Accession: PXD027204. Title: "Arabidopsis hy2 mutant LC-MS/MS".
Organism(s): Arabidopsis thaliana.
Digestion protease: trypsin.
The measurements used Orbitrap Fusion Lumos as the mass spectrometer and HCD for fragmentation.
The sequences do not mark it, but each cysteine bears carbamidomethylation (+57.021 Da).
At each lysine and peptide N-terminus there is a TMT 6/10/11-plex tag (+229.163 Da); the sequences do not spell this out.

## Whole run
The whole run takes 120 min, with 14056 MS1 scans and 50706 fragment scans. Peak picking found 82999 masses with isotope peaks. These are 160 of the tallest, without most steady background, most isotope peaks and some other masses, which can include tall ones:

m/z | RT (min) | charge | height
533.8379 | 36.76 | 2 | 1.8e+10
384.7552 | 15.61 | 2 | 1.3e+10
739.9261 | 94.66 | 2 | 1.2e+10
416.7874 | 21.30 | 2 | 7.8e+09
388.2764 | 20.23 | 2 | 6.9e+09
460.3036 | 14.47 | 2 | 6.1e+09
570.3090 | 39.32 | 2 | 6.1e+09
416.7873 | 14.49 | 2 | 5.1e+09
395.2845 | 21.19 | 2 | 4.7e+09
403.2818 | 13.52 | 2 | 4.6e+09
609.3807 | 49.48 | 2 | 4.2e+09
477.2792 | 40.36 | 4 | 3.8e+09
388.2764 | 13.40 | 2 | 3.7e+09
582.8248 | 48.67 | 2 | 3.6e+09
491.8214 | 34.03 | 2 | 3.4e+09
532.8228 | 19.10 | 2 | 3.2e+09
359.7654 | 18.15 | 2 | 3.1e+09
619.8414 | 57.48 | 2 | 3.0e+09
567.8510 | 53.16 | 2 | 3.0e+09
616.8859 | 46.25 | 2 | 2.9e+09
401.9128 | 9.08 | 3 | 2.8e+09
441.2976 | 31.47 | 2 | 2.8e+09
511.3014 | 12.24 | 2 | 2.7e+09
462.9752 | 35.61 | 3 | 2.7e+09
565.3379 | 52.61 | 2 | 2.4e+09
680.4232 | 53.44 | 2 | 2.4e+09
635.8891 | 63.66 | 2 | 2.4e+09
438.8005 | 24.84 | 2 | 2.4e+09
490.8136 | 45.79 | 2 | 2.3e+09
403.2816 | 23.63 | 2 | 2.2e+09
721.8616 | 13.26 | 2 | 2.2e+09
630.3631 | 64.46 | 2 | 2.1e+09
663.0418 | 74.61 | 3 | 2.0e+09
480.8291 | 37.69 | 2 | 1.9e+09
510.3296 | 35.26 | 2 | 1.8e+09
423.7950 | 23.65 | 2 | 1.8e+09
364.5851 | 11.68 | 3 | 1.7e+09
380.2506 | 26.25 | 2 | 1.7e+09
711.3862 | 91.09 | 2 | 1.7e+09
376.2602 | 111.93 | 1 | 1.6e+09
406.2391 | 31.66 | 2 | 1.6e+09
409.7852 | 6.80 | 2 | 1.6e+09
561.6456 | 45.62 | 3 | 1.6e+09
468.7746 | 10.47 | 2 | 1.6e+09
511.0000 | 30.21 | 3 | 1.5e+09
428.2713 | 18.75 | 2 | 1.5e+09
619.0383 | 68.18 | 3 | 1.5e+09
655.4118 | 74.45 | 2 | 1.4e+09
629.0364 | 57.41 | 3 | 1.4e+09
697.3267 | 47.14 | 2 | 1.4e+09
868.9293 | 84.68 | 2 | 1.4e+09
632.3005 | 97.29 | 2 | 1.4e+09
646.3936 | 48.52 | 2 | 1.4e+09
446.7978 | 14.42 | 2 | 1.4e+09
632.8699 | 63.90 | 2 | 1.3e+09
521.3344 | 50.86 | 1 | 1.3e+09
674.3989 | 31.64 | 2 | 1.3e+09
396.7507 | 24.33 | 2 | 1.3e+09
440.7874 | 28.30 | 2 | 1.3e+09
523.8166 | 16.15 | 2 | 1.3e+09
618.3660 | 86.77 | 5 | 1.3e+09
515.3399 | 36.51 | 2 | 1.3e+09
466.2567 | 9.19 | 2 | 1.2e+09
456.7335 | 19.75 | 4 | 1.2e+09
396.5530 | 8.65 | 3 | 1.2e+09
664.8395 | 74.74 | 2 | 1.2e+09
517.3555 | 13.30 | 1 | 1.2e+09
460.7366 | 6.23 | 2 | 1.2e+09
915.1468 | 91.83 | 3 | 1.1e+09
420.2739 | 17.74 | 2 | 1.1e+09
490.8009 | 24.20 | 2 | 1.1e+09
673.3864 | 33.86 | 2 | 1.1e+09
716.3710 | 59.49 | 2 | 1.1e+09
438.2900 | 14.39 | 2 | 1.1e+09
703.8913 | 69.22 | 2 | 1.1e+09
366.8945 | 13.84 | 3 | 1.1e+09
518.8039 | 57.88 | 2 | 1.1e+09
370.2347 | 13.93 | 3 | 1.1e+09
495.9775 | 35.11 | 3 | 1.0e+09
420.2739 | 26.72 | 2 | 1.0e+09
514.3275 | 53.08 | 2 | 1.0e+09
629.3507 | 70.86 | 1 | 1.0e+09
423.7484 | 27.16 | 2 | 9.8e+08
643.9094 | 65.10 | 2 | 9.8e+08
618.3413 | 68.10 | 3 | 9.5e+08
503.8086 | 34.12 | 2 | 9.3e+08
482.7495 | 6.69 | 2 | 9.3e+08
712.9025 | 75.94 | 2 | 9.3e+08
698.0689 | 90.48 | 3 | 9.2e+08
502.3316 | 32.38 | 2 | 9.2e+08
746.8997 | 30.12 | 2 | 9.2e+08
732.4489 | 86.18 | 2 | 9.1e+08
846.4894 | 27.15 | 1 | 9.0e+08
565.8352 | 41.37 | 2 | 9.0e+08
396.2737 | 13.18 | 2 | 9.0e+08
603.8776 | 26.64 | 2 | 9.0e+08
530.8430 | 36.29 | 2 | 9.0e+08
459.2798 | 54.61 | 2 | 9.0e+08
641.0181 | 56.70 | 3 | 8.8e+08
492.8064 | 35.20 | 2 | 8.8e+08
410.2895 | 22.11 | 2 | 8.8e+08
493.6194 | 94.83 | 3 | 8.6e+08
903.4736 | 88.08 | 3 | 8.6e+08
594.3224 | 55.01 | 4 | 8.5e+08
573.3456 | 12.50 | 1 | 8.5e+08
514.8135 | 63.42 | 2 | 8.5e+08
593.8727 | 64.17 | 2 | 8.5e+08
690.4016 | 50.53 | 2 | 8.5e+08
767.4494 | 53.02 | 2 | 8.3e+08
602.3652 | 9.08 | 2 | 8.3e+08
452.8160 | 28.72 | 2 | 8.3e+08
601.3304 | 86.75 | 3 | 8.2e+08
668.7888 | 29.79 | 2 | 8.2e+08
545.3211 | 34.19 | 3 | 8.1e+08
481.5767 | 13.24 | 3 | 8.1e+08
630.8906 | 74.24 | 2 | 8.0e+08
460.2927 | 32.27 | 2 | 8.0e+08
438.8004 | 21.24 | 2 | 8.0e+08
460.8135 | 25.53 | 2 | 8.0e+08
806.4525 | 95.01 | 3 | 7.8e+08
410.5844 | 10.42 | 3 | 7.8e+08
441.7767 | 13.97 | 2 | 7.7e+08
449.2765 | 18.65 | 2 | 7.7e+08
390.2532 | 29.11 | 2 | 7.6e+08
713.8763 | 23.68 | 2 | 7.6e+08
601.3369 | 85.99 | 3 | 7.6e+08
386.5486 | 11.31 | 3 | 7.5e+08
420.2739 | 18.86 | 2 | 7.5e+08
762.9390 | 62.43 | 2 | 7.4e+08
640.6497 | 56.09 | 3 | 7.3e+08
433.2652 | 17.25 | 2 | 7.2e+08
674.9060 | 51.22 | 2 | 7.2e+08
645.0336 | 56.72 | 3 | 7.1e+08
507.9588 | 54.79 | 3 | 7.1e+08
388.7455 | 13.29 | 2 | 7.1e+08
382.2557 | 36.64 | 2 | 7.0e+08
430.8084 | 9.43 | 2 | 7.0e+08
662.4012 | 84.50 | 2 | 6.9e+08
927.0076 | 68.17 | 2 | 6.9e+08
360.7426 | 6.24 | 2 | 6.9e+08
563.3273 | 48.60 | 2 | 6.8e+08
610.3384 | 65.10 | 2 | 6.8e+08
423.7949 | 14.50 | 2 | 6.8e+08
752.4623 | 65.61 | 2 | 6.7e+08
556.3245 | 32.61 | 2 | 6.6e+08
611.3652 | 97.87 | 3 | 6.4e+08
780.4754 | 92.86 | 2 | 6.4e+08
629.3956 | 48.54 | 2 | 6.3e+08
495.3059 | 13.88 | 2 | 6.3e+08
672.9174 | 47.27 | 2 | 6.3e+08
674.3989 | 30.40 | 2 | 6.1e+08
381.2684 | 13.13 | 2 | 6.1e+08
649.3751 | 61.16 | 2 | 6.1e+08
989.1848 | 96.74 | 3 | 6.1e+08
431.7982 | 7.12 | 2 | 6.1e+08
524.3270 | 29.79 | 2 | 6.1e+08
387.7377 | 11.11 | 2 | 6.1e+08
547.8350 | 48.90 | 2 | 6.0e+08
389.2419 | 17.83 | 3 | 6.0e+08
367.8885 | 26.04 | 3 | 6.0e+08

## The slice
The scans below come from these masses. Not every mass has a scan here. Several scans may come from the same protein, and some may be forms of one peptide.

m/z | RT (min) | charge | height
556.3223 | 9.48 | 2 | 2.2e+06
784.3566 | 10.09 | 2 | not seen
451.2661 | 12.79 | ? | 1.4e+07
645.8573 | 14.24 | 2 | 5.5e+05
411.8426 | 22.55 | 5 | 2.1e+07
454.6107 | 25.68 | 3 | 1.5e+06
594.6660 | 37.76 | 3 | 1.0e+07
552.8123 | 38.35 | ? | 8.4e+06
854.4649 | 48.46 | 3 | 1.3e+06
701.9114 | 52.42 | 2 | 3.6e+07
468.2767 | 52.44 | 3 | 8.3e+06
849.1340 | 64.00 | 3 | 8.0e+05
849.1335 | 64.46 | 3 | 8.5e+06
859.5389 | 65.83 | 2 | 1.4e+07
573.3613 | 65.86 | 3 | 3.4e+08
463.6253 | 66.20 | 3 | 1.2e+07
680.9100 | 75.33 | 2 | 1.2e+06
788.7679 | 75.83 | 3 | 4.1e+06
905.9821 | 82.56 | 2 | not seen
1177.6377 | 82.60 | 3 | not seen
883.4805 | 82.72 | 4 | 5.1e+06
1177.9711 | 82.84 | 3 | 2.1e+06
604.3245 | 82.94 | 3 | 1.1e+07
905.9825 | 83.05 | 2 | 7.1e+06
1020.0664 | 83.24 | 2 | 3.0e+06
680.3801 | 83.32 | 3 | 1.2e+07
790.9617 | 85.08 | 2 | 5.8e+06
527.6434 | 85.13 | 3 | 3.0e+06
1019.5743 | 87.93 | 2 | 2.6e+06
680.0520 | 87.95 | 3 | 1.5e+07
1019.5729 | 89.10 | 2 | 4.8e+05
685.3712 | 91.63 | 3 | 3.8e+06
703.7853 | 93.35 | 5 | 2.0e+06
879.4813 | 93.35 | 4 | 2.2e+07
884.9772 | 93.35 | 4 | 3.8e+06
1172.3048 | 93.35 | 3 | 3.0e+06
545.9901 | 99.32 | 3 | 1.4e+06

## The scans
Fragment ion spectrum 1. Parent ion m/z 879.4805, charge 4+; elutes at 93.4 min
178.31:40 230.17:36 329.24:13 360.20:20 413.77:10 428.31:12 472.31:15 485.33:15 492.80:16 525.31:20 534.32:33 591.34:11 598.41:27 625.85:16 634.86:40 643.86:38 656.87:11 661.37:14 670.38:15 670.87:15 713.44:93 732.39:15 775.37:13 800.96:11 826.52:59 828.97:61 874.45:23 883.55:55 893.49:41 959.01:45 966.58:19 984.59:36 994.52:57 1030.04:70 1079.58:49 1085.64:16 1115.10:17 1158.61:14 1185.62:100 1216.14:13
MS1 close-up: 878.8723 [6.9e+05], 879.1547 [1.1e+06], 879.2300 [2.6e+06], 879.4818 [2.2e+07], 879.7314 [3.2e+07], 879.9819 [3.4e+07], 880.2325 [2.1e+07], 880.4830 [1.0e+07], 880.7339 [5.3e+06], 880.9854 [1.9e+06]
Peptide: VVGIDLGTTNSAVAAMEGGKPTIVTNAEGQR
Conf.: 99%
Source protein: Heat shock 70 kDa protein 6, chloroplastic (HSP70-6, Q9STW6) (or a close relative)
Fragment annotation: 230.17: whole tag; 329.24: b1; 360.20: y3; 428.31: b2; 472.31: internal GGK; 485.33: b3; 598.41: b4; 713.44: b5; 775.37: y7; 826.52: b6; 828.97: y14++; 883.55: b7; 893.49: y15++; 959.01: y16++; 966.58: b8-H2O; 984.59: b8; 994.52: y17++; 1030.04: y18++; 1079.58: y19++; 1085.64: b9; 1115.10: y20++; 1158.61: y21++; 1185.62: y11

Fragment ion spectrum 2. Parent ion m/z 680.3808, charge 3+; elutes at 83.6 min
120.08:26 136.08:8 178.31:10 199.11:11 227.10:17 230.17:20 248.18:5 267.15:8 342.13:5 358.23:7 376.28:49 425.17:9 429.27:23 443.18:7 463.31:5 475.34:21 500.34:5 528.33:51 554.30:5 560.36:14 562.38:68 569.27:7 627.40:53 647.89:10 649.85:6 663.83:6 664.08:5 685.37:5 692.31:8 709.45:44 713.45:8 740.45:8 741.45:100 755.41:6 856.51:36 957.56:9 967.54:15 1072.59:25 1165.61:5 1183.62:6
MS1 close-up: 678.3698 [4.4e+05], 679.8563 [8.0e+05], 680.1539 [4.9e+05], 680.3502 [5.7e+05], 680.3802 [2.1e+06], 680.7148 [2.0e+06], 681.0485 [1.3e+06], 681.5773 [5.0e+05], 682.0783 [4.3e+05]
Peptide: QAVVNPEN[Deamidated]TFFSVK
Conf.: 98%
Source protein: Heat shock 70 kDa protein 6, chloroplastic (HSP70-6, Q9STW6) (or a close relative)
Fragment annotation: 120.08: immonium F; 199.11: internal PE-CO; 227.10: internal PE; 230.17: whole tag; 342.13: internal PEN[Deamidated]; 358.23: b1; 376.28: y1; 429.27: b2; 443.18: internal PEN[Deamidated]T; 475.34: y2; 500.34: a3; 528.33: b3; 562.38: y3; 627.40: b4; 649.85: y9++; 709.45: y4; 713.45: a5; 741.45: b5; 856.51: y5; 957.56: y6; 967.54: b7; 1072.59: y7; 1165.61: b9-H2O; 1183.62: b9

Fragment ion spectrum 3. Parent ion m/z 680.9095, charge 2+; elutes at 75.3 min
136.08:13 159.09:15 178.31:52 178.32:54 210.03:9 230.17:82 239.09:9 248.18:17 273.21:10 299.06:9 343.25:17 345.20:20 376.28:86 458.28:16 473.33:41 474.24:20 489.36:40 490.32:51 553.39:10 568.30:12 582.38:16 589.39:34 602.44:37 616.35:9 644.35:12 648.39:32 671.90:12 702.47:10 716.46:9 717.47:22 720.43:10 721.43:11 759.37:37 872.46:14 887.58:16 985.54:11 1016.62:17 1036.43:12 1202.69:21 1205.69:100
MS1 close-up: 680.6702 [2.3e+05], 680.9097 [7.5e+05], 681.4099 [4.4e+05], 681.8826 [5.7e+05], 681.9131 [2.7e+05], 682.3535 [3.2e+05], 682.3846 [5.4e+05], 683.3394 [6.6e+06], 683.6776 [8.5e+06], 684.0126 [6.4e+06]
Peptide: DEGIDLLK
Conf.: 99%
Source protein: Heat shock 70 kDa protein 6, chloroplastic (HSP70-6, Q9STW6) (or a close relative)
Fragment annotation: 230.17: whole tag; 345.20: b1; 376.28: y1; 474.24: b2; 489.36: y2; 602.44: y3; 616.35: a4; 644.35: b4; 671.90: p-H2O++; 717.47: y4; 759.37: b5; 872.46: b6; 887.58: y6; 985.54: b7; 1016.62: y7

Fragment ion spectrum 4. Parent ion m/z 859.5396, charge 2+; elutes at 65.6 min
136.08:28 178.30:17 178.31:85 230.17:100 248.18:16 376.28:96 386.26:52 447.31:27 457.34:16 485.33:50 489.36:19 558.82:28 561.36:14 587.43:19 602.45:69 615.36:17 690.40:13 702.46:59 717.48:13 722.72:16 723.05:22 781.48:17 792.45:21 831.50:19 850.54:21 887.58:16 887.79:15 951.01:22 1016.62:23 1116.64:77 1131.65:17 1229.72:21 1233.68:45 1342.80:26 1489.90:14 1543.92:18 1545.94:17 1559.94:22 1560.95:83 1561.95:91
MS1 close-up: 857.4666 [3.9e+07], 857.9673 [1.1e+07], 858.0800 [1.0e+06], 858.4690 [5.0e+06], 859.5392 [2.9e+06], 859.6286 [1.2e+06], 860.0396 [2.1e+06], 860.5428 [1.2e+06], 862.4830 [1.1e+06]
Relative to scan 3, the neutral mass is about 357.26 Da heavier. The peaks in common include scan 3's y1, y2, y3, y4, y6 and y7. Moved by the same mass: scan 3's b1 to 702.46 (b2 here), b2 to 831.50 (b3 here), b5 to 1116.64 (b6 here), b6 to 1229.72 (b7 here), b7 to 1342.80 (b8 here).
Peptide: KDEGIDLLK
Conf.: 99%
Source protein: Heat shock 70 kDa protein 6, chloroplastic (HSP70-6, Q9STW6) (or a close relative)
Fragment annotation: 230.17: whole tag; 376.28: y1; 489.36: y2; 558.82: b6++; 587.43: b1; 602.45: y3; 615.36: b7++; 702.46: b2; 717.48: y4; 831.50: b3; 850.54: p-H2O++; 887.58: y6; 1016.62: y7; 1116.64: b6; 1131.65: y8; 1229.72: b7; 1342.80: b8

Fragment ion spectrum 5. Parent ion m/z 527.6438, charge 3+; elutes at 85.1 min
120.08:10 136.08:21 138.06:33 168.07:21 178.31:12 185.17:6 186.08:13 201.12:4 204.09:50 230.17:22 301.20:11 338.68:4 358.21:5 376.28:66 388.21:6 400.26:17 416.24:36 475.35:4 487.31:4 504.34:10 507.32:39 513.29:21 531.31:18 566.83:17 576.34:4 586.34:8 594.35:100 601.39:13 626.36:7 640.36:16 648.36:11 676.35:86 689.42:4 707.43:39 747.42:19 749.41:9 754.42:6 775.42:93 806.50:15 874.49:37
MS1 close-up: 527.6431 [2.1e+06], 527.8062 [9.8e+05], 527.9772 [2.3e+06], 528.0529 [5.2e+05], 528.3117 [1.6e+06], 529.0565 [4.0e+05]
Peptide: ADPYVVLSMK
Conf.: 99%
Source protein: Synaptotagmin-5 (SYT5, Q8L706)
Fragment annotation: 136.08: immonium Y; 201.12: internal LS; 230.17: whole tag; 376.28: y1; 416.24: b2; 507.32: y2; 513.29: b3; 576.34: y3-H2O; 594.35: y3; 648.36: a4; 676.35: b4; 689.42: y4-H2O; 707.43: y4; 747.42: a5; 775.42: b5; 806.50: y5; 874.49: b6

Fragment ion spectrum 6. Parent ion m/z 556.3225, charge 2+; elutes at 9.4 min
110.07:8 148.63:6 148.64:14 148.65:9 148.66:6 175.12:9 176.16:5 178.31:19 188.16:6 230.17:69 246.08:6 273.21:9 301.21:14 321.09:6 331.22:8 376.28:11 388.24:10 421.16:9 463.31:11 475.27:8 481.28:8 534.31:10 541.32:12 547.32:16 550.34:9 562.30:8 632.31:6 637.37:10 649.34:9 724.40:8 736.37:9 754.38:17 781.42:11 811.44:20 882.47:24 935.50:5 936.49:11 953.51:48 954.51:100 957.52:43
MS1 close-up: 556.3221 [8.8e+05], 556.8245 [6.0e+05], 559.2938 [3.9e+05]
Peptide: ASSSSSK
Conf.: 99%
Source protein: Heat shock 70 kDa protein 6, chloroplastic (HSP70-6, Q9STW6) (or a close relative)
Fragment annotation: 230.17: whole tag; 273.21: a1; 301.21: b1; 376.28: y1; 388.24: b2; 463.31: y2; 475.27: b3; 534.31: a4; 547.32: p-H2O++; 550.34: y3; 562.30: b4; 637.37: y4; 649.34: b5; 724.40: y5; 736.37: b6; 811.44: y6

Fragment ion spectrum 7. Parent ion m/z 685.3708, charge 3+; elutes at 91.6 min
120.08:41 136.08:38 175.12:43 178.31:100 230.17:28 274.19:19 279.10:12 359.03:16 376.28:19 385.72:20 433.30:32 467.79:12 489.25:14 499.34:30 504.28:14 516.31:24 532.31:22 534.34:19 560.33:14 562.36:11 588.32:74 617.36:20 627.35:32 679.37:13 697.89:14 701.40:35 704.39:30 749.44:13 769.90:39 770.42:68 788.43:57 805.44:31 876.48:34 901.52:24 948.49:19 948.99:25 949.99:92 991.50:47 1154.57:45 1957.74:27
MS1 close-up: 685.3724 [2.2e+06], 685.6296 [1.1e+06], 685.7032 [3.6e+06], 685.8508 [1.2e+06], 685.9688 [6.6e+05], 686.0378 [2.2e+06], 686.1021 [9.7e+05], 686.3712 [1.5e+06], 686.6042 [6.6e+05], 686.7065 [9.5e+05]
Peptide: AKFEELCSDLLDR
Conf.: 90%
Source protein: Heat shock 70 kDa protein 6, chloroplastic (HSP70-6, Q9STW6)
Fragment annotation: 120.08: immonium F; 175.12: y1; 230.17: whole tag; 467.79: b4++; 516.31: y4; 532.31: b5++; 679.37: p-H2O+++; 769.90: b9++

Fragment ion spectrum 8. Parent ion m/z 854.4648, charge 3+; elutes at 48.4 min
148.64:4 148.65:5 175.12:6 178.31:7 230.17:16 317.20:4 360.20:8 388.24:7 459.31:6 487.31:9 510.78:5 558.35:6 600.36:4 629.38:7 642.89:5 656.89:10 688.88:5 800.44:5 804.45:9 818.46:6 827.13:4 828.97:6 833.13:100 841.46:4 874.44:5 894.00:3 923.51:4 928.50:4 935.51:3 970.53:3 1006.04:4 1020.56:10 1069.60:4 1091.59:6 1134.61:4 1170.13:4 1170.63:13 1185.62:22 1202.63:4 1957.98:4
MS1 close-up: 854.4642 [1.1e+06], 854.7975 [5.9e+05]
Relative to scan 1, the neutral mass is about 953.52 Da lighter. Shared peaks include scan 1's y3, y11 and y14++.
Peptide: SAVAAM[Oxidation]EGGKPTIVTNAEGQR
Conf.: 99%
Source protein: Heat shock 70 kDa protein 6, chloroplastic (HSP70-6, Q9STW6) (or a close relative)
Fragment annotation: 175.12: y1; 230.17: whole tag; 317.20: b1; 360.20: y3; 388.24: b2; 459.31: a3; 487.31: b3; 558.35: b4; 629.38: b5; 688.88: b10++; 828.97: y14++; 833.13: p-CH4SO+++; 841.46: b7-CH4SO; 874.44: y8; 1185.62: y11

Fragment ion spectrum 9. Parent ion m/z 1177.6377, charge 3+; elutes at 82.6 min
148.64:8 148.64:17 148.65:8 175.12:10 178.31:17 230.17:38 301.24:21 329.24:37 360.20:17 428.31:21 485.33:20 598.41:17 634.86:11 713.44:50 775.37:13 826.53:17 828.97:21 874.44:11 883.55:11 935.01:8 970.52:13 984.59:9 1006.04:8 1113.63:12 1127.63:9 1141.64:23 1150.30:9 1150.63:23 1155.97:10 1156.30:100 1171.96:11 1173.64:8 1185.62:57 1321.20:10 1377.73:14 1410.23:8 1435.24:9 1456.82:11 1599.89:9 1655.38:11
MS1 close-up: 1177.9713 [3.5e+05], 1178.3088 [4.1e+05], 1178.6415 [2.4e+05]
Compared with scan 1, the neutral mass is about 16.00 Da heavier. The peaks in common include scan 1's b5, b6, b7, b8, y3, y7, y11 and y14++.
Peptide: VVGIDLGTTNSAVAAM[Oxidation]EGGKPTIVTNAEGQR
Conf.: 99%
Source protein: Heat shock 70 kDa protein 6, chloroplastic (HSP70-6, Q9STW6) (or a close relative)
Fragment annotation: 175.12: y1; 230.17: whole tag; 301.24: a1; 329.24: b1; 360.20: y3; 428.31: b2; 485.33: b3; 598.41: b4; 713.44: b5; 775.37: y7; 826.53: b6; 828.97: y14++; 874.44: y8; 883.55: b7; 984.59: b8; 1156.30: p-CH4SO+++; 1171.96: p-NH3+++; 1173.64: b20++; 1185.62: y11; 1456.82: b13; 1599.89: y13

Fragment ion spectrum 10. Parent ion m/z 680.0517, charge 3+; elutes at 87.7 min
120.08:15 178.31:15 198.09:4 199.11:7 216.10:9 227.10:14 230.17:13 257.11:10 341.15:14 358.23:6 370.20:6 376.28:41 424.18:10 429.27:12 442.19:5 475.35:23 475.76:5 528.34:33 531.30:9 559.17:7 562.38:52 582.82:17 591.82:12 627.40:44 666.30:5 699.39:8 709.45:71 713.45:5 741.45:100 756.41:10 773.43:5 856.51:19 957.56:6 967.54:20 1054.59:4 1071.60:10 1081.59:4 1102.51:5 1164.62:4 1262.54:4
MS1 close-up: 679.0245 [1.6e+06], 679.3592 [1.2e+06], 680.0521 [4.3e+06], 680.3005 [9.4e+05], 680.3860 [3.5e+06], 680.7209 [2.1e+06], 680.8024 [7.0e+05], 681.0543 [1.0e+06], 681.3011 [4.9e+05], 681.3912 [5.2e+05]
Relative to scan 2, this peptide measures about 0.99 Da lighter. Shared peaks include that scan's b5, b7, y1, y2, y3, y4, y5 and y6. Moved by the same mass: scan 2's y7 to 1071.60.
Peptide: QAVVNPENTFFSVK
Conf.: 99%
Source protein: Heat shock 70 kDa protein 6, chloroplastic (HSP70-6, Q9STW6) (or a close relative)
Fragment annotation: 120.08: immonium F; 198.09: internal NT-H2O; 199.11: internal PE-CO; 216.10: internal NT; 227.10: internal PE; 230.17: whole tag; 341.15: internal NPE; 358.23: b1; 376.28: y1; 429.27: b2; 442.19: internal PENT; 475.35: y2; 528.34: b3; 562.38: y3; 591.82: y8-H2O++; 627.40: b4; 709.45: y4; 713.45: a5; 741.45: b5; 856.51: y5; 957.56: y6; 967.54: b7; 1054.59: y7-NH3; 1071.60: y7; 1081.59: b8; 1164.62: b9-H2O

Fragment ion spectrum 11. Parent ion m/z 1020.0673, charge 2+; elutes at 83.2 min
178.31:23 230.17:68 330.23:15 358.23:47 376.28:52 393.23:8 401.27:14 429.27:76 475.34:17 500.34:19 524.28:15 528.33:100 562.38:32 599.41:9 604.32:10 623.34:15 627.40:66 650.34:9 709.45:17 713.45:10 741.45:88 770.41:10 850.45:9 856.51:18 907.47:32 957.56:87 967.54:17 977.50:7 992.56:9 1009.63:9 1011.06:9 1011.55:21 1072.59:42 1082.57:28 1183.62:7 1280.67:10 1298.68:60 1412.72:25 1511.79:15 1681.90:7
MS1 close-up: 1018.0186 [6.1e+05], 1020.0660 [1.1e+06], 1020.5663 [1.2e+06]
Same neutral mass as scan 2, at another charge and at about the same time. Recurring here: that scan's b9, y1, y2, y3, y4, y5, y6 and y7.
Peptide: QAVVNPEN[Deamidated]TFFSVK
Conf.: 99%
Source protein: Heat shock 70 kDa protein 6, chloroplastic (HSP70-6, Q9STW6) (or a close relative)
Fragment annotation: 230.17: whole tag; 330.23: a1; 358.23: b1; 376.28: y1; 401.27: a2; 429.27: b2; 475.34: y2; 500.34: a3; 528.33: b3; 562.38: y3; 599.41: a4; 627.40: b4; 709.45: y4; 713.45: a5; 741.45: b5; 856.51: y5; 957.56: y6; 967.54: b7; 1011.06: p-H2O++; 1011.55: p-NH3++; 1072.59: y7; 1082.57: b8; 1183.62: b9; 1280.67: y9-H2O; 1298.68: y9; 1412.72: y10; 1511.79: y11; 1681.90: y13

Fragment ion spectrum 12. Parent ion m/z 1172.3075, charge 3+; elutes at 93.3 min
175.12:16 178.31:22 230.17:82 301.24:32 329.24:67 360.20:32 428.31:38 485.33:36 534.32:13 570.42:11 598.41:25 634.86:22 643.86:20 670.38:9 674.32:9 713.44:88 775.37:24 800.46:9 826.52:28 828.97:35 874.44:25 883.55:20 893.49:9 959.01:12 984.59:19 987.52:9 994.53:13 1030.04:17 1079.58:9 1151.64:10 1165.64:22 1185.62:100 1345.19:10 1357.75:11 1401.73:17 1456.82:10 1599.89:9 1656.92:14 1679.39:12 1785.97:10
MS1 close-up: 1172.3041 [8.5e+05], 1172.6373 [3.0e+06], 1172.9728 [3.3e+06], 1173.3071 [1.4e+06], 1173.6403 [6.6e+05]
Same neutral mass as scan 1, at another charge and at about the same time. The peaks in common include scan 1's y7, y11, y14++, y15++, y16++, y17++, y18++ and y19++.
Peptide: VVGIDLGTTNSAVAAMEGGKPTIVTNAEGQR
Conf.: 99%
Source protein: Heat shock 70 kDa protein 6, chloroplastic (HSP70-6, Q9STW6) (or a close relative)
Fragment annotation: 175.12: y1; 230.17: whole tag; 301.24: a1; 329.24: b1; 360.20: y3; 428.31: b2; 485.33: b3; 570.42: a4; 598.41: b4; 674.32: y6; 713.44: b5; 775.37: y7; 800.46: y13++; 826.52: b6; 828.97: y14++; 874.44: y8; 883.55: b7; 893.49: y15++; 959.01: y16++; 984.59: b8; 987.52: y9; 994.53: y17++; 1030.04: y18++; 1079.58: y19++; 1165.64: b20++; 1185.62: y11; 1345.19: y25++; 1357.75: b12; 1401.73: y26++; 1456.82: b13; 1599.89: y13; 1656.92: y14; 1785.97: y15

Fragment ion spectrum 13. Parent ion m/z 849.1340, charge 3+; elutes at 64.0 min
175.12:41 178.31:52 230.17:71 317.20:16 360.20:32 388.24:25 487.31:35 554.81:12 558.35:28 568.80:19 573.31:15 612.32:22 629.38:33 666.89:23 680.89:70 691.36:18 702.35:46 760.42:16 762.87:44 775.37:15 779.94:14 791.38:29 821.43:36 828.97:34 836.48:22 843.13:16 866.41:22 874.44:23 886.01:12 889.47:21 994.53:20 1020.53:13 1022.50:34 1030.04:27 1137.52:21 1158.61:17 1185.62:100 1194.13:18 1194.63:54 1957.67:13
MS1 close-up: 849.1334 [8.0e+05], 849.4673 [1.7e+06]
Against scan 8, this peptide measures about 15.99 Da lighter. The peaks in common include that scan's b3, b4, b5, y1, y3, y8, y11 and y14++. Moved by the same mass, divided by the ion's charge: that scan's b10++ to 680.89.
Peptide: SAVAAMEGGKPTIVTNAEGQR
Conf.: 99%
Source protein: Heat shock 70 kDa protein 6, chloroplastic (HSP70-6, Q9STW6) (or a close relative)
Fragment annotation: 175.12: y1; 230.17: whole tag; 317.20: b1; 360.20: y3; 388.24: b2; 487.31: b3; 558.35: b4; 629.38: b5; 680.89: b10++; 760.42: b6; 775.37: y7; 779.94: b12++; 828.97: y14++; 836.48: b13++; 843.13: p-H2O+++; 874.44: y8; 886.01: b14++; 889.47: b7; 994.53: y17++; 1030.04: y18++; 1185.62: y11

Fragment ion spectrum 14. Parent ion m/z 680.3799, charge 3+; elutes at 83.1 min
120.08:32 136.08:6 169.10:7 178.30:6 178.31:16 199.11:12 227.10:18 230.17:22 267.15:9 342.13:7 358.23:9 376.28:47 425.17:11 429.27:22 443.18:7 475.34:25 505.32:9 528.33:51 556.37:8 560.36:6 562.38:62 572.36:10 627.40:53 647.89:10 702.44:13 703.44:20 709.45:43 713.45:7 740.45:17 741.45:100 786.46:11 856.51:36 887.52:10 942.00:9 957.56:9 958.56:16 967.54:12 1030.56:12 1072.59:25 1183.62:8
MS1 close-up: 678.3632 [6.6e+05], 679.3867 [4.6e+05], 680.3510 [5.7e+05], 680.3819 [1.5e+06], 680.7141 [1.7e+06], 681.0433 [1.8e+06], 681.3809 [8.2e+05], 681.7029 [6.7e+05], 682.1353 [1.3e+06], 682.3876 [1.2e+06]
Same neutral mass as scan 11, at another charge and at about the same time. Recurring here: that scan's b9, y1, y2, y3, y4, y5, y6 and y7.
Peptide: QAVVNPEN[Deamidated]TFFSVK
Conf.: 98%
Source protein: Heat shock 70 kDa protein 6, chloroplastic (HSP70-6, Q9STW6) (or a close relative)
Fragment annotation: 120.08: immonium F; 199.11: internal PE-CO; 227.10: internal PE; 230.17: whole tag; 342.13: internal PEN[Deamidated]; 358.23: b1; 376.28: y1; 429.27: b2; 443.18: internal PEN[Deamidated]T; 475.34: y2; 528.33: b3; 562.38: y3; 627.40: b4; 709.45: y4; 713.45: a5; 741.45: b5; 856.51: y5; 957.56: y6; 967.54: b7; 1072.59: y7; 1183.62: b9

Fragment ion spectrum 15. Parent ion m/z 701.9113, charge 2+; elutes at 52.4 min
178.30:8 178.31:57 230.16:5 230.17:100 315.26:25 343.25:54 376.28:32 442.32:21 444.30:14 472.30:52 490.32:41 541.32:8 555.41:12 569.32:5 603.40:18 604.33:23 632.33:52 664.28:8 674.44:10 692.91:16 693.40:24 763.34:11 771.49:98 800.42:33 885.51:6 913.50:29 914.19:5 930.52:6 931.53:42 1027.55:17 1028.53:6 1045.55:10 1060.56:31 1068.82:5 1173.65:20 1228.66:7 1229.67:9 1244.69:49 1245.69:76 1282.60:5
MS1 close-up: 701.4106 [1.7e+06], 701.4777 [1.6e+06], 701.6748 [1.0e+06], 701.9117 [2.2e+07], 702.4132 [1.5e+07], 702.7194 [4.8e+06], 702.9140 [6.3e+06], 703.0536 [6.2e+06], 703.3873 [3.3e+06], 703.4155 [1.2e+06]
Peptide: LECPAINK
Conf.: 99%
Source protein: Heat shock 70 kDa protein 6, chloroplastic (HSP70-6, Q9STW6)
Fragment annotation: 230.17: whole tag; 315.26: a1; 343.25: b1; 376.28: y1; 444.30: a2; 472.30: b2; 490.32: y2; 603.40: y3; 604.33: a3; 632.33: b3; 674.44: y4; 692.91: p-H2O++; 693.40: p-NH3++; 771.49: y5; 800.42: b5; 885.51: a6; 913.50: b6; 931.53: y6; 1027.55: b7; 1060.56: y7

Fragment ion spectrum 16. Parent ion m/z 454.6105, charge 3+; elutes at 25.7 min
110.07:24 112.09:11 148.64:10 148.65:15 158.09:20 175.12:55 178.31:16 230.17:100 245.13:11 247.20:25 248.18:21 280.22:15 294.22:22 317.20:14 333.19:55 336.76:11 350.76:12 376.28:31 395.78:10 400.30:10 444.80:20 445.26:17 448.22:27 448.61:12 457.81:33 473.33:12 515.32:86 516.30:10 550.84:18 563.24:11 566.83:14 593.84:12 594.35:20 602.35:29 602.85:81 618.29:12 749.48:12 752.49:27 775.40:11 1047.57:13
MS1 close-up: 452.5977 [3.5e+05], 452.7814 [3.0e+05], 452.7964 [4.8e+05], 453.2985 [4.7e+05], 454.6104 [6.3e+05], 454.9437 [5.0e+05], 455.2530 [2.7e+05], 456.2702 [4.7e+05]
Peptide: KLVDDASR
Conf.: 99%
Source protein: Heat shock 70 kDa protein 6, chloroplastic (HSP70-6, Q9STW6) (or a close relative)
Fragment annotation: 112.09: immonium R-NH3; 158.09: y1-NH3; 175.12: y1; 230.17: whole tag; 245.13: y2-NH3; 294.22: b1++; 333.19: y3; 350.76: b2++; 400.30: b3++; 448.22: y4; 448.61: p-H2O+++; 457.81: b4++; 515.32: b5++; 550.84: b6++; 563.24: y5; 775.40: y7

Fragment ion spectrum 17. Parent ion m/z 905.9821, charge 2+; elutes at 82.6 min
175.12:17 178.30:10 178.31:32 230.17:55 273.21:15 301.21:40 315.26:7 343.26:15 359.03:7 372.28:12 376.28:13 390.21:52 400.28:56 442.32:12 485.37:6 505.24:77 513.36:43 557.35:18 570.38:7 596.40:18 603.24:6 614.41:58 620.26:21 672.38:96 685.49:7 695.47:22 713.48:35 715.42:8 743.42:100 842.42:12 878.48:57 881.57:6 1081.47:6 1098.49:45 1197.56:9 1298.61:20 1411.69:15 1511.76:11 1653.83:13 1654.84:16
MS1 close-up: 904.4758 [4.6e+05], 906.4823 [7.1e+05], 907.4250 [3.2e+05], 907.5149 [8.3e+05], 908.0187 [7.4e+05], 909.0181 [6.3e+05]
Peptide: AVITVPAYFN[Deamidated]DSQR
Conf.: 99%
Source protein: Heat shock 70 kDa protein 6, chloroplastic (HSP70-6, Q9STW6) (or a close relative)
Fragment annotation: 175.12: y1; 230.17: whole tag; 273.21: a1; 301.21: b1; 372.28: a2; 390.21: y3; 400.28: b2; 485.37: a3; 505.24: y4; 513.36: b3; 596.40: b4-H2O; 603.24: y5-NH3; 614.41: b4; 620.26: y5; 685.49: a5; 695.47: b5-H2O; 713.48: b5; 881.57: b7; 1081.47: y9-NH3; 1098.49: y9; 1197.56: y10; 1298.61: y11; 1411.69: y12

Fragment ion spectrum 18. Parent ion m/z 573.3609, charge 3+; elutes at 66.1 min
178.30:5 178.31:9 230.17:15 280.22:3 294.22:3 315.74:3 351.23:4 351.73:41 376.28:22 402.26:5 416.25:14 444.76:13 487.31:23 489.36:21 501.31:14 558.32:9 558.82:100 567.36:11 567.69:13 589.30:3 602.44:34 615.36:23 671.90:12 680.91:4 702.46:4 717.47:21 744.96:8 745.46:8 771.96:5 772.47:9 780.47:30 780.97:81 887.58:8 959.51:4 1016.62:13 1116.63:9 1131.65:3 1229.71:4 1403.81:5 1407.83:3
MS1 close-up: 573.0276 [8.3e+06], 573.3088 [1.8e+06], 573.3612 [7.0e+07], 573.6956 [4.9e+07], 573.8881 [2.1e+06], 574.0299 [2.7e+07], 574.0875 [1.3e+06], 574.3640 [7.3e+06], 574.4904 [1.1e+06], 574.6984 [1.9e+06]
The same neutral mass as scan 4, at another charge. The peaks in common include that scan's b7++, y1, y2, y3, y4, y6, y7 and y8.
Peptide: KDEGIDLLK
Conf.: 99%
Source protein: Heat shock 70 kDa protein 6, chloroplastic (HSP70-6, Q9STW6) (or a close relative)
Fragment annotation: 230.17: whole tag; 294.22: b1++; 351.73: b2++; 376.28: y1; 416.25: b3++; 444.76: b4++; 489.36: y2; 501.31: b5++; 558.82: b6++; 567.36: p-H2O+++; 567.69: p-H2O+++ 13C; 602.44: y3; 615.36: b7++; 671.90: b8++; 702.46: b2; 717.47: y4; 887.58: y6; 1016.62: y7; 1116.63: b6; 1131.65: y8; 1229.71: b7

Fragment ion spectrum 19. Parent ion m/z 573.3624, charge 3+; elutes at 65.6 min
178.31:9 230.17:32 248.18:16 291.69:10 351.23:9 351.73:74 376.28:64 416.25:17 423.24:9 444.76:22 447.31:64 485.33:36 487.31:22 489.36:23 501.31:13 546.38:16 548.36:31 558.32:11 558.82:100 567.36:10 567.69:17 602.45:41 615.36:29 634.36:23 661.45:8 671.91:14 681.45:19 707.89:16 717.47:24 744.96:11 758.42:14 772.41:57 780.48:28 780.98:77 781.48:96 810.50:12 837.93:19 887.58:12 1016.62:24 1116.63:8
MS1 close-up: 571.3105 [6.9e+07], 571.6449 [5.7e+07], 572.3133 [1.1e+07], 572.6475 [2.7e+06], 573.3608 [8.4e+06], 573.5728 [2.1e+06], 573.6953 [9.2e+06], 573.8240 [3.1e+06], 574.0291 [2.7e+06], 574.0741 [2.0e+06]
The same neutral mass as scan 4, in a different charge state and at about the same time. The peaks in common include scan 4's b6++, b7++, y1, y2, y3, y4, y6 and y7.
Peptide: KDEGIDLLK
Conf.: 99%
Source protein: Heat shock 70 kDa protein 6, chloroplastic (HSP70-6, Q9STW6) (or a close relative)
Fragment annotation: 230.17: whole tag; 351.73: b2++; 376.28: y1; 416.25: b3++; 444.76: b4++; 489.36: y2; 501.31: b5++; 558.82: b6++; 567.36: p-H2O+++; 567.69: p-H2O+++ 13C; 602.45: y3; 615.36: b7++; 671.91: b8++; 717.47: y4; 887.58: y6; 1016.62: y7; 1116.63: b6

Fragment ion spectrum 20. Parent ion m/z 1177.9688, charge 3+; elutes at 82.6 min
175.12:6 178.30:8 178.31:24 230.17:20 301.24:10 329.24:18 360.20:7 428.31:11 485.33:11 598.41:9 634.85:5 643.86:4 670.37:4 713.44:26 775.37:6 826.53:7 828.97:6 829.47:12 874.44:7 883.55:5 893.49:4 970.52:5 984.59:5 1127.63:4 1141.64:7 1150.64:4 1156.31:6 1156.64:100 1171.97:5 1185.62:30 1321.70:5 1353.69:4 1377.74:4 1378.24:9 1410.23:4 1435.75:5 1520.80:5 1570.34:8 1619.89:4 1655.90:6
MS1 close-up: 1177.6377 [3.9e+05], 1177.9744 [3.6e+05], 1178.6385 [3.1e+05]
Peptide: VVGIDLGTTNSAVAAM[Oxidation]EGGKPTIVTNAEGQR isolated at M+1
Conf.: 90%
Alternative assignments: VVGIDLGTTN[Deamidated]SAVAAM[Oxidation]EGGKPTIVTNAEGQR - 5%
Source protein: Heat shock 70 kDa protein 6, chloroplastic (HSP70-6, Q9STW6) (or a close relative)
Fragment annotation, assuming the first: 175.12: y1; 230.17: whole tag; 301.24: a1; 329.24: b1; 360.20: y3; 428.31: b2; 485.33: b3; 598.41: b4; 713.44: b5; 775.37: y7; 826.53: b6; 828.97: y14++; 829.47: y14++ 13C; 874.44: y8; 883.55: b7; 893.49: y15++; 984.59: b8; 1156.31: p-CH4SO+++; 1156.64: p-CH4SO+++ 13C; 1171.97: p-NH3+++; 1185.62: y11

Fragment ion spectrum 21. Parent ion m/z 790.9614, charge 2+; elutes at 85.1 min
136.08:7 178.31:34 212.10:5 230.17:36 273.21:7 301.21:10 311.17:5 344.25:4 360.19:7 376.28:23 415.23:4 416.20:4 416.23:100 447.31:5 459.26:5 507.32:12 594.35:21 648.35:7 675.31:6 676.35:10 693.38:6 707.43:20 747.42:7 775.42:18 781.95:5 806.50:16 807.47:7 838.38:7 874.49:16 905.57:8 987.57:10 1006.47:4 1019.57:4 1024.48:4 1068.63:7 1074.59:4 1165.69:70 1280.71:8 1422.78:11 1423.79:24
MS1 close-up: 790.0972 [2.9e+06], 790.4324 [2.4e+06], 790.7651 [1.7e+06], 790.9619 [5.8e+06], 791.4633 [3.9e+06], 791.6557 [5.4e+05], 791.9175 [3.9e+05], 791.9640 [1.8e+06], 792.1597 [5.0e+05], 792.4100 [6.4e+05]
The same neutral mass as scan 5, in a different charge state and at about the same time. The peaks in common include that scan's b4, b5, b6, y1, y2, y3, y4 and y5.
Peptide: ADPYVVLSMK
Conf.: 99%
Source protein: Synaptotagmin-5 (SYT5, Q8L706)
Fragment annotation: 136.08: immonium Y; 230.17: whole tag; 273.21: a1; 301.21: b1; 360.19: internal PYV; 376.28: y1; 416.23: b2; 459.26: internal PYVV; 507.32: y2; 594.35: y3; 648.35: a4; 676.35: b4; 707.43: y4; 747.42: a5; 775.42: b5; 781.95: p-H2O++; 806.50: y5; 874.49: b6; 905.57: y6; 987.57: b7; 1068.63: y7; 1165.69: y8; 1280.71: y9

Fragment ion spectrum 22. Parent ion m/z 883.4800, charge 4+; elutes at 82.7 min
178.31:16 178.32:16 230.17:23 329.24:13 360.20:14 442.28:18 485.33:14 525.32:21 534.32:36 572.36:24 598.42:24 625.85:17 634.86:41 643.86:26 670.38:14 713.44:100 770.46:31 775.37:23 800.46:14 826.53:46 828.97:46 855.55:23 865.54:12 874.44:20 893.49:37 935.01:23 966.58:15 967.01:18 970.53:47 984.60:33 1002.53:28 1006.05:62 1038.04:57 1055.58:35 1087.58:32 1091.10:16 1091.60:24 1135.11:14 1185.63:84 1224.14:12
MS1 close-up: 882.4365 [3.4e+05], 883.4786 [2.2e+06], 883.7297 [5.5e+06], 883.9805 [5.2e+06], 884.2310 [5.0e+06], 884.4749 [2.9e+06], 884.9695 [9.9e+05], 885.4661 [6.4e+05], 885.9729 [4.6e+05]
The same neutral mass as scan 9, at another charge and at about the same time. The peaks in common include that scan's b5, b6, b8, y3, y7, y8, y11 and y14++.
Peptide: VVGIDLGTTNSAVAAM[Oxidation]EGGKPTIVTNAEGQR
Conf.: 99%
Source protein: Heat shock 70 kDa protein 6, chloroplastic (HSP70-6, Q9STW6) (or a close relative)
Fragment annotation: 230.17: whole tag; 329.24: b1; 360.20: y3; 485.33: b3; 598.42: b4; 713.44: b5; 775.37: y7; 800.46: y13++; 826.53: b6; 828.97: y14++; 865.54: b7-H2O; 874.44: y8; 893.49: y15++; 935.01: y16-CH4SO++; 966.58: b8-H2O; 967.01: y16++; 970.53: y17-CH4SO++; 984.60: b8; 1002.53: y17++; 1006.05: y18-CH4SO++; 1038.04: y18++; 1055.58: y19-CH4SO++; 1087.58: y19++; 1185.63: y11

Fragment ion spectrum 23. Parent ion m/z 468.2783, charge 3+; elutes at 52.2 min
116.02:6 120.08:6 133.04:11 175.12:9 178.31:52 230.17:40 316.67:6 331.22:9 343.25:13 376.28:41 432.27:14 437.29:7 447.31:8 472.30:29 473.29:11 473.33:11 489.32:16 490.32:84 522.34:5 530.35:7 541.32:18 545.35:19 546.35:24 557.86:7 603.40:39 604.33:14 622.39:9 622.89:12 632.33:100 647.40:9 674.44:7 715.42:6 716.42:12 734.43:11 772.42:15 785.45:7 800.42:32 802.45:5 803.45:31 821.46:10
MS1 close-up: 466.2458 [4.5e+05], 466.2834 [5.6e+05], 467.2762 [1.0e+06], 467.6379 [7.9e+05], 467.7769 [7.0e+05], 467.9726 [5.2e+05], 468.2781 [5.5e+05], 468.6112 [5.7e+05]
The same neutral mass as scan 15, at another charge and at about the same time. Recurring here: scan 15's b1, b2, b3, b5, y1, y2, y3 and y4.
Peptide: LECPAINK
Conf.: 99%
Source protein: Heat shock 70 kDa protein 6, chloroplastic (HSP70-6, Q9STW6)
Fragment annotation: 133.04: immonium C(cam); 230.17: whole tag; 343.25: b1; 376.28: y1; 472.30: b2; 473.29: y2-NH3; 490.32: y2; 603.40: y3; 604.33: a3; 632.33: b3; 674.44: y4; 772.42: a5; 800.42: b5

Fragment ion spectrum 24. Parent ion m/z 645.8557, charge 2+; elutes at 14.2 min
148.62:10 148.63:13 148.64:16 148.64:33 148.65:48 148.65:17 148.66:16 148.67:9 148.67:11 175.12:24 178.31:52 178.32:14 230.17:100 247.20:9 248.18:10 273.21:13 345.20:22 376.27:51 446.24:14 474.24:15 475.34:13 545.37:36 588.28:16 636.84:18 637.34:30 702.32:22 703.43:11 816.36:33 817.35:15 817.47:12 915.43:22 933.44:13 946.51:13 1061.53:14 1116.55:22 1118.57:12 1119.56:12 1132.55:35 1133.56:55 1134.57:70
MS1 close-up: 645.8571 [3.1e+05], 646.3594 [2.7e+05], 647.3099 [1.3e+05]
Peptide: DENNNVK
Conf.: 99%
Source protein: Heat shock 70 kDa protein 6, chloroplastic (HSP70-6, Q9STW6)
Fragment annotation: 230.17: whole tag; 345.20: b1; 376.27: y1; 446.24: a2; 474.24: b2; 475.34: y2; 588.28: b3; 636.84: p-H2O++; 637.34: p-NH3++; 702.32: b4; 703.43: y4; 816.36: b5; 817.47: y5; 915.43: b6; 946.51: y6

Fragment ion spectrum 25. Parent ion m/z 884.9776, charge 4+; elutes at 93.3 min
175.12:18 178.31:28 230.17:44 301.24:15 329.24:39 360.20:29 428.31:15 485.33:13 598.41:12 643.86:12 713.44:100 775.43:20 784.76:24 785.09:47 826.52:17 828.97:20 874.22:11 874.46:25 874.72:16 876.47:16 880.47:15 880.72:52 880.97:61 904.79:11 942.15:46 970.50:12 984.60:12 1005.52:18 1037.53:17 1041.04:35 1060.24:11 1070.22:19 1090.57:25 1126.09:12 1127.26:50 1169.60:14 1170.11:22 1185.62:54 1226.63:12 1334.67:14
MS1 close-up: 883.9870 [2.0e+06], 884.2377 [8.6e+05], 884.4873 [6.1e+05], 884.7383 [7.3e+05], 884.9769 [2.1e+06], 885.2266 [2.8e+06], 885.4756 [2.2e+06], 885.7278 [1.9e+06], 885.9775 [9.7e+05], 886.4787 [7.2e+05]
Compared with scan 12, this peptide measures about 21.98 Da heavier. Recurring here: that scan's b4, b5, b6, b8, y1, y3, y11 and y14++. Moved by the same mass, divided by the ion's charge: that scan's y17++ to 1005.52, y18++ to 1041.04, y19++ to 1090.57.
Peptide: VVGIDLGTTNSAVAAMEGGKPTIVTNAEGQR and a sodium ion in place of a proton (+21.982 Da), position not fixed by the fragments
Conf.: 90%
Source protein: Heat shock 70 kDa protein 6, chloroplastic (HSP70-6, Q9STW6) (or a close relative)
Fragment annotation: 175.12: y1; 230.17: whole tag; 301.24: a1; 329.24: b1; 360.20: y3; 428.31: b2; 485.33: b3; 598.41: b4; 713.44: b5; 826.52: b6; 828.97: y14++; 880.47: p-H2O++++; 880.72: p-NH3++++; 880.97: p-NH3++++ 13C; 942.15: y26+++; 970.50: y9-NH3; 984.60: b8; 1005.52: y17++; 1041.04: y18++; 1070.22: y30+++; 1090.57: y19++; 1126.09: y20++; 1169.60: y21++; 1170.11: y21++ 13C; 1185.62: y11; 1226.63: y22++

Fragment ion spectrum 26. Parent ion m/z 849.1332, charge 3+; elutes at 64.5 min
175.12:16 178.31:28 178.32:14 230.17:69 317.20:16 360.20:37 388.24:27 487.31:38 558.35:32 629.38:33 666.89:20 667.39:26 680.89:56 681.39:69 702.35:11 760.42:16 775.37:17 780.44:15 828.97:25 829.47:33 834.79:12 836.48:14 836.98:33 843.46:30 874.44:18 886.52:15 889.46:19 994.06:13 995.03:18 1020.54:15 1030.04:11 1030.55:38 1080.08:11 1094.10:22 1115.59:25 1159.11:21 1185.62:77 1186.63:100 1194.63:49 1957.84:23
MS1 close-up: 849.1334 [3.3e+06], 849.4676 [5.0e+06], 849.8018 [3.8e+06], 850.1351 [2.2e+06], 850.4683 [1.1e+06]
The same precursor as scan 13. Shared peaks include that scan's b13++, y1, y3, y7, y8, y11, y14++ and y18++.
Peptide: SAVAAMEGGKPTIVTNAEGQR
Conf.: 99%
Source protein: Heat shock 70 kDa protein 6, chloroplastic (HSP70-6, Q9STW6) (or a close relative)
Fragment annotation: 175.12: y1; 230.17: whole tag; 317.20: b1; 360.20: y3; 388.24: b2; 487.31: b3; 558.35: b4; 629.38: b5; 680.89: b10++; 681.39: b10++ 13C; 760.42: b6; 775.37: y7; 828.97: y14++; 829.47: y14++ 13C; 836.48: b13++; 843.46: p-NH3+++; 874.44: y8; 889.46: b7; 1030.04: y18++; 1185.62: y11; 1186.63: y11 13C

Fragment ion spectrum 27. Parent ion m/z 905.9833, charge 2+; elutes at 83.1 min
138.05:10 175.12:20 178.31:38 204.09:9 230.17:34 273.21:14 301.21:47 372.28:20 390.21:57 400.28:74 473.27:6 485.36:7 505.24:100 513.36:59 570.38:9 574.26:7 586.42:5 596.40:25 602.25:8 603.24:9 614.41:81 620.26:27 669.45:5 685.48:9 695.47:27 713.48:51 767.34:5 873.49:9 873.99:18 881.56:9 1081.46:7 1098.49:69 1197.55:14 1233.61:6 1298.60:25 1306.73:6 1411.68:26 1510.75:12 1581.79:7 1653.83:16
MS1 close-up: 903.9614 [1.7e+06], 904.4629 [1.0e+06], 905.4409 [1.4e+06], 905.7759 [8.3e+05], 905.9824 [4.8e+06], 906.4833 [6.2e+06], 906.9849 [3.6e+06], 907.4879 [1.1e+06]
Same precursor as scan 17. Shared peaks include that scan's y1, y3, y4, y5, y9, y10, y11 and y12.
Peptide: AVITVPAYFN[Deamidated]DSQR
Conf.: 99%
Source protein: Heat shock 70 kDa protein 6, chloroplastic (HSP70-6, Q9STW6) (or a close relative)
Fragment annotation: 175.12: y1; 230.17: whole tag; 273.21: a1; 301.21: b1; 372.28: a2; 390.21: y3; 400.28: b2; 485.36: a3; 505.24: y4; 513.36: b3; 586.42: a4; 596.40: b4-H2O; 602.25: y5-H2O; 603.24: y5-NH3; 614.41: b4; 620.26: y5; 685.48: a5; 695.47: b5-H2O; 713.48: b5; 767.34: y6; 881.56: b7; 1081.46: y9-NH3; 1098.49: y9; 1197.55: y10; 1298.60: y11; 1306.73: b10; 1411.68: y12; 1510.75: y13

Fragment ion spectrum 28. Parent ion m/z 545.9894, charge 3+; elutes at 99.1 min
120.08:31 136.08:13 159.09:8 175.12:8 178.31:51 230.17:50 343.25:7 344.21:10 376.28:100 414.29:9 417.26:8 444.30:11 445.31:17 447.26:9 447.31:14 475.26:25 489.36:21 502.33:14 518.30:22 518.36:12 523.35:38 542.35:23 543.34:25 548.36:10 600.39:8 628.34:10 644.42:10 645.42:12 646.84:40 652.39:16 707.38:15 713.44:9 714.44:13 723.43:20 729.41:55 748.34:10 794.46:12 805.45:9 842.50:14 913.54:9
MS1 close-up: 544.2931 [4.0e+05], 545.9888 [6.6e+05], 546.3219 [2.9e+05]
Peptide: VVDWLAAEFK
Conf.: 99%
Source protein: Heat shock 70 kDa protein 6, chloroplastic (HSP70-6, Q9STW6)
Fragment annotation: 120.08: immonium F; 159.09: immonium W; 230.17: whole tag; 376.28: y1; 523.35: y2; 543.34: b3; 652.39: y3; 723.43: y4; 729.41: b4; 794.46: y5; 842.50: b5; 913.54: b6

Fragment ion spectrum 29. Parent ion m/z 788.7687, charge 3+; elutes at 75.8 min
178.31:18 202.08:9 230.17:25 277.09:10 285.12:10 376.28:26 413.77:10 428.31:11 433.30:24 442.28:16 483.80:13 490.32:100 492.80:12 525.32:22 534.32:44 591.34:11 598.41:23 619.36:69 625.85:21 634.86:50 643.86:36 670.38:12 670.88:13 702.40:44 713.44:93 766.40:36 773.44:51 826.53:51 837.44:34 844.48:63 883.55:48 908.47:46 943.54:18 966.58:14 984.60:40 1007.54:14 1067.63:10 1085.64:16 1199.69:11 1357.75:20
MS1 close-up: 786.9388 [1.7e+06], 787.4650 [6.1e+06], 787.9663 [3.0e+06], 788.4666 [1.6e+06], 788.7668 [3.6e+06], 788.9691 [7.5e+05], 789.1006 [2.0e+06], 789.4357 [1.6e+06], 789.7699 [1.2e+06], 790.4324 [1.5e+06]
Compared with scan 22, the neutral mass is about 1166.61 Da lighter. Recurring here: scan 22's b4, b5, b6 and b8.
Peptide: VVGIDLGTTNSAVAAM[Oxidation]EGGK
Conf.: 99%
Source protein: Heat shock 70 kDa protein 6, chloroplastic (HSP70-6, Q9STW6) (or a close relative)
Fragment annotation: 202.08: internal NS; 230.17: whole tag; 277.09: internal M[Oxidation]E; 376.28: y1; 428.31: b2; 433.30: y2; 490.32: y3; 598.41: b4; 619.36: y4; 702.40: y5-CH4SO; 713.44: b5; 766.40: y5; 773.44: y6-CH4SO; 826.53: b6; 837.44: y6; 844.48: y7-CH4SO; 883.55: b7; 908.47: y7; 943.54: y8-CH4SO; 966.58: b8-H2O; 984.60: b8; 1007.54: y8; 1067.63: b9-H2O; 1085.64: b9; 1199.69: b10; 1357.75: b12

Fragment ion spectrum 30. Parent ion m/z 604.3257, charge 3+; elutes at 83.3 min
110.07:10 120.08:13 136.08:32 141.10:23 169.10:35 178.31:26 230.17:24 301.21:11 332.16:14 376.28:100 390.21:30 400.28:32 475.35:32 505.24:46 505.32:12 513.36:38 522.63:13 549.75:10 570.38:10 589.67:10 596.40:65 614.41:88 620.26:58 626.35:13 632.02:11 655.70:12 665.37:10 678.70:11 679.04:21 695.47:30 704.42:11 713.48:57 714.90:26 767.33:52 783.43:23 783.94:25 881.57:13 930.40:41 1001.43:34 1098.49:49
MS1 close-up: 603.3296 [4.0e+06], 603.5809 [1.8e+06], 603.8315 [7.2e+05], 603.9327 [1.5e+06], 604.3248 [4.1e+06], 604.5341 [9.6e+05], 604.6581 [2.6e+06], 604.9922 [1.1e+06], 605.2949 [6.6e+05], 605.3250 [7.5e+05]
Same neutral mass as scan 27, in a different charge state and at about the same time. Recurring here: that scan's b4, b5, b7, y3, y4, y5, y6 and y9.
Peptide: AVITVPAYFN[Deamidated]DSQR
Conf.: 99%
Source protein: Heat shock 70 kDa protein 6, chloroplastic (HSP70-6, Q9STW6) (or a close relative)
Fragment annotation: 120.08: immonium F; 136.08: immonium Y; 141.10: internal PA-CO; 169.10: internal PA; 230.17: whole tag; 301.21: b1; 332.16: internal PAY; 390.21: y3; 400.28: b2; 505.24: y4; 513.36: b3; 549.75: y9++; 596.40: b4-H2O; 614.41: b4; 620.26: y5; 695.47: b5-H2O; 713.48: b5; 767.33: y6; 881.57: b7; 930.40: y7; 1001.43: y8; 1098.49: y9

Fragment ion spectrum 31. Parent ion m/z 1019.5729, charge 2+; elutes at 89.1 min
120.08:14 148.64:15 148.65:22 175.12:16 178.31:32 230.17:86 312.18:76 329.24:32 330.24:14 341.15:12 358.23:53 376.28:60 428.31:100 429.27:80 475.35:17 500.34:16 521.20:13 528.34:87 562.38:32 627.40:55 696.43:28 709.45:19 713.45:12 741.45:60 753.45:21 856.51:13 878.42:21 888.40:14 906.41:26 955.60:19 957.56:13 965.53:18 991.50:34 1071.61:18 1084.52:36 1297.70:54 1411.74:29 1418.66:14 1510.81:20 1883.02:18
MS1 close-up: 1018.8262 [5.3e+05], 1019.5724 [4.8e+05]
The same neutral mass as scan 10, in a different charge state. Recurring here: scan 10's b5, y1, y2, y3, y4, y5, y6 and y7.
Peptide: QAVVNPENTFFSVK
Conf.: 99%
Source protein: Heat shock 70 kDa protein 6, chloroplastic (HSP70-6, Q9STW6) (or a close relative)
Fragment annotation: 120.08: immonium F; 230.17: whole tag; 330.24: a1; 341.15: internal NPE; 358.23: b1; 376.28: y1; 429.27: b2; 475.35: y2; 500.34: a3; 528.34: b3; 562.38: y3; 627.40: b4; 709.45: y4; 713.45: a5; 741.45: b5; 856.51: y5; 957.56: y6; 1071.61: y7; 1297.70: y9; 1411.74: y10; 1510.81: y11
Likely interfering peptide: VVPGNGPDQFNFASYM[Oxidation]PVTLSCDHR/3 at m/z 1018.49, with 175.12: y1; 312.18: y2; 428.31: b2; 696.43: b5; 753.45: b6; 888.40: y7; 965.53: b8; 1084.52: y9

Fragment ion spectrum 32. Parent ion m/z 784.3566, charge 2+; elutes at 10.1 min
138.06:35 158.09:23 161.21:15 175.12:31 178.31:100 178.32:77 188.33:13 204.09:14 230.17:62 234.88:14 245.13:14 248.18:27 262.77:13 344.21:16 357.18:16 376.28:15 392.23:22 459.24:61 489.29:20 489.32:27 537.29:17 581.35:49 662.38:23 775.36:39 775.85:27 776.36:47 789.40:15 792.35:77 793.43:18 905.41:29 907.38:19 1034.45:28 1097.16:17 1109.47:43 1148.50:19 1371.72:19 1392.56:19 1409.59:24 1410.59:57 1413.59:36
Peptide: NDTTDEENASSR
Conf.: 99%
Source protein: Synaptotagmin-5 (SYT5, Q8L706)
Fragment annotation: 158.09: y1-NH3; 175.12: y1; 230.17: whole tag; 245.13: y2-NH3; 344.21: b1; 459.24: b2; 775.36: p-H2O++; 775.85: p-NH3++; 776.36: b5; 792.35: y7; 905.41: b6; 907.38: y8; 1034.45: b7; 1109.47: y10; 1148.50: b8

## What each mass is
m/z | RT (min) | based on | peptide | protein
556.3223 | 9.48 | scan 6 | ASSSSSK | HSP70-6 (or a close relative)
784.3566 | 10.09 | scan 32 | NDTTDEENASSR | SYT5
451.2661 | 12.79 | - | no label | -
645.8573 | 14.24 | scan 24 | DENNNVK | HSP70-6
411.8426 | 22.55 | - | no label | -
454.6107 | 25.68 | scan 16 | KLVDDASR | HSP70-6 (or a close relative)
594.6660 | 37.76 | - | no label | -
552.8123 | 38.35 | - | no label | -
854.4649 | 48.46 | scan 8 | SAVAAM[Oxidation]EGGKPTIVTNAEGQR | HSP70-6 (or a close relative)
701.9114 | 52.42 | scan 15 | LECPAINK | HSP70-6
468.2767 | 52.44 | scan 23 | LECPAINK | HSP70-6
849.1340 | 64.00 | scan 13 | SAVAAMEGGKPTIVTNAEGQR | HSP70-6 (or a close relative)
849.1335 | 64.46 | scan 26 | SAVAAMEGGKPTIVTNAEGQR | HSP70-6 (or a close relative)
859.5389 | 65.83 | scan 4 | KDEGIDLLK | HSP70-6 (or a close relative)
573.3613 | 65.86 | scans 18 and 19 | KDEGIDLLK | HSP70-6 (or a close relative)
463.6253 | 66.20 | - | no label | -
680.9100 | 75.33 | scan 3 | DEGIDLLK | HSP70-6 (or a close relative)
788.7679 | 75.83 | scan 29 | VVGIDLGTTNSAVAAM[Oxidation]EGGK | HSP70-6 (or a close relative)
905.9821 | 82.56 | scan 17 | AVITVPAYFN[Deamidated]DSQR | HSP70-6 (or a close relative)
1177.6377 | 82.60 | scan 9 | VVGIDLGTTNSAVAAM[Oxidation]EGGKPTIVTNAEGQR | HSP70-6 (or a close relative)
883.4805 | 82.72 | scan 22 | VVGIDLGTTNSAVAAM[Oxidation]EGGKPTIVTNAEGQR | HSP70-6 (or a close relative)
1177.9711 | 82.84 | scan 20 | VVGIDLGTTNSAVAAM[Oxidation]EGGKPTIVTNAEGQR isolated at M+1 | HSP70-6 (or a close relative)
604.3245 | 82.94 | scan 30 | AVITVPAYFN[Deamidated]DSQR | HSP70-6 (or a close relative)
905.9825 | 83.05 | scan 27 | AVITVPAYFN[Deamidated]DSQR | HSP70-6 (or a close relative)
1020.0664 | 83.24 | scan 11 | QAVVNPEN[Deamidated]TFFSVK | HSP70-6 (or a close relative)
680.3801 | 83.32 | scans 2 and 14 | QAVVNPEN[Deamidated]TFFSVK | HSP70-6 (or a close relative)
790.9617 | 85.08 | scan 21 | ADPYVVLSMK | SYT5
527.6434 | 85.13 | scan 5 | ADPYVVLSMK | SYT5
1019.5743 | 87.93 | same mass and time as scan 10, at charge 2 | QAVVNPENTFFSVK | HSP70-6 (or a close relative)
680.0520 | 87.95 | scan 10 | QAVVNPENTFFSVK | HSP70-6 (or a close relative)
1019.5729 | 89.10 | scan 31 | QAVVNPENTFFSVK | HSP70-6 (or a close relative)
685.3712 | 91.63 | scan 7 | AKFEELCSDLLDR | HSP70-6
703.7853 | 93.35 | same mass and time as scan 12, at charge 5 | VVGIDLGTTNSAVAAMEGGKPTIVTNAEGQR | HSP70-6 (or a close relative)
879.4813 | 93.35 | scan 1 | VVGIDLGTTNSAVAAMEGGKPTIVTNAEGQR | HSP70-6 (or a close relative)
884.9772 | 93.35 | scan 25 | VVGIDLGTTNSAVAAMEGGKPTIVTNAEGQR + a sodium ion in place of a proton (+21.982 Da) (site open) | HSP70-6 (or a close relative)
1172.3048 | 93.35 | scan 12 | VVGIDLGTTNSAVAAMEGGKPTIVTNAEGQR | HSP70-6 (or a close relative)
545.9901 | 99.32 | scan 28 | VVDWLAAEFK | HSP70-6

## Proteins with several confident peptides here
- Scans 1, 2, 3, 4, 6, 7, 8, 9, 10, 11, 12, 13, 14, 15, 16, 17, 18, 19, 20, 22, 23, 24, 25, 26, 27, 28, 29, 30 and 31: 13 peptides of Heat shock 70 kDa protein 6, chloroplastic (HSP70-6, Q9STW6). These scans cover residues 17-23, 80-110, 133-146, 170-184, 198-205, 214-227, 307-325 and 374-386 of its 718 residues. 9 of the peptides could also come from a close relative.
- Scans 5, 21 and 32: 2 peptides of Synaptotagmin-5 (SYT5, Q8L706). These scans cover residues 415-426 and 456-465 of its 560 residues.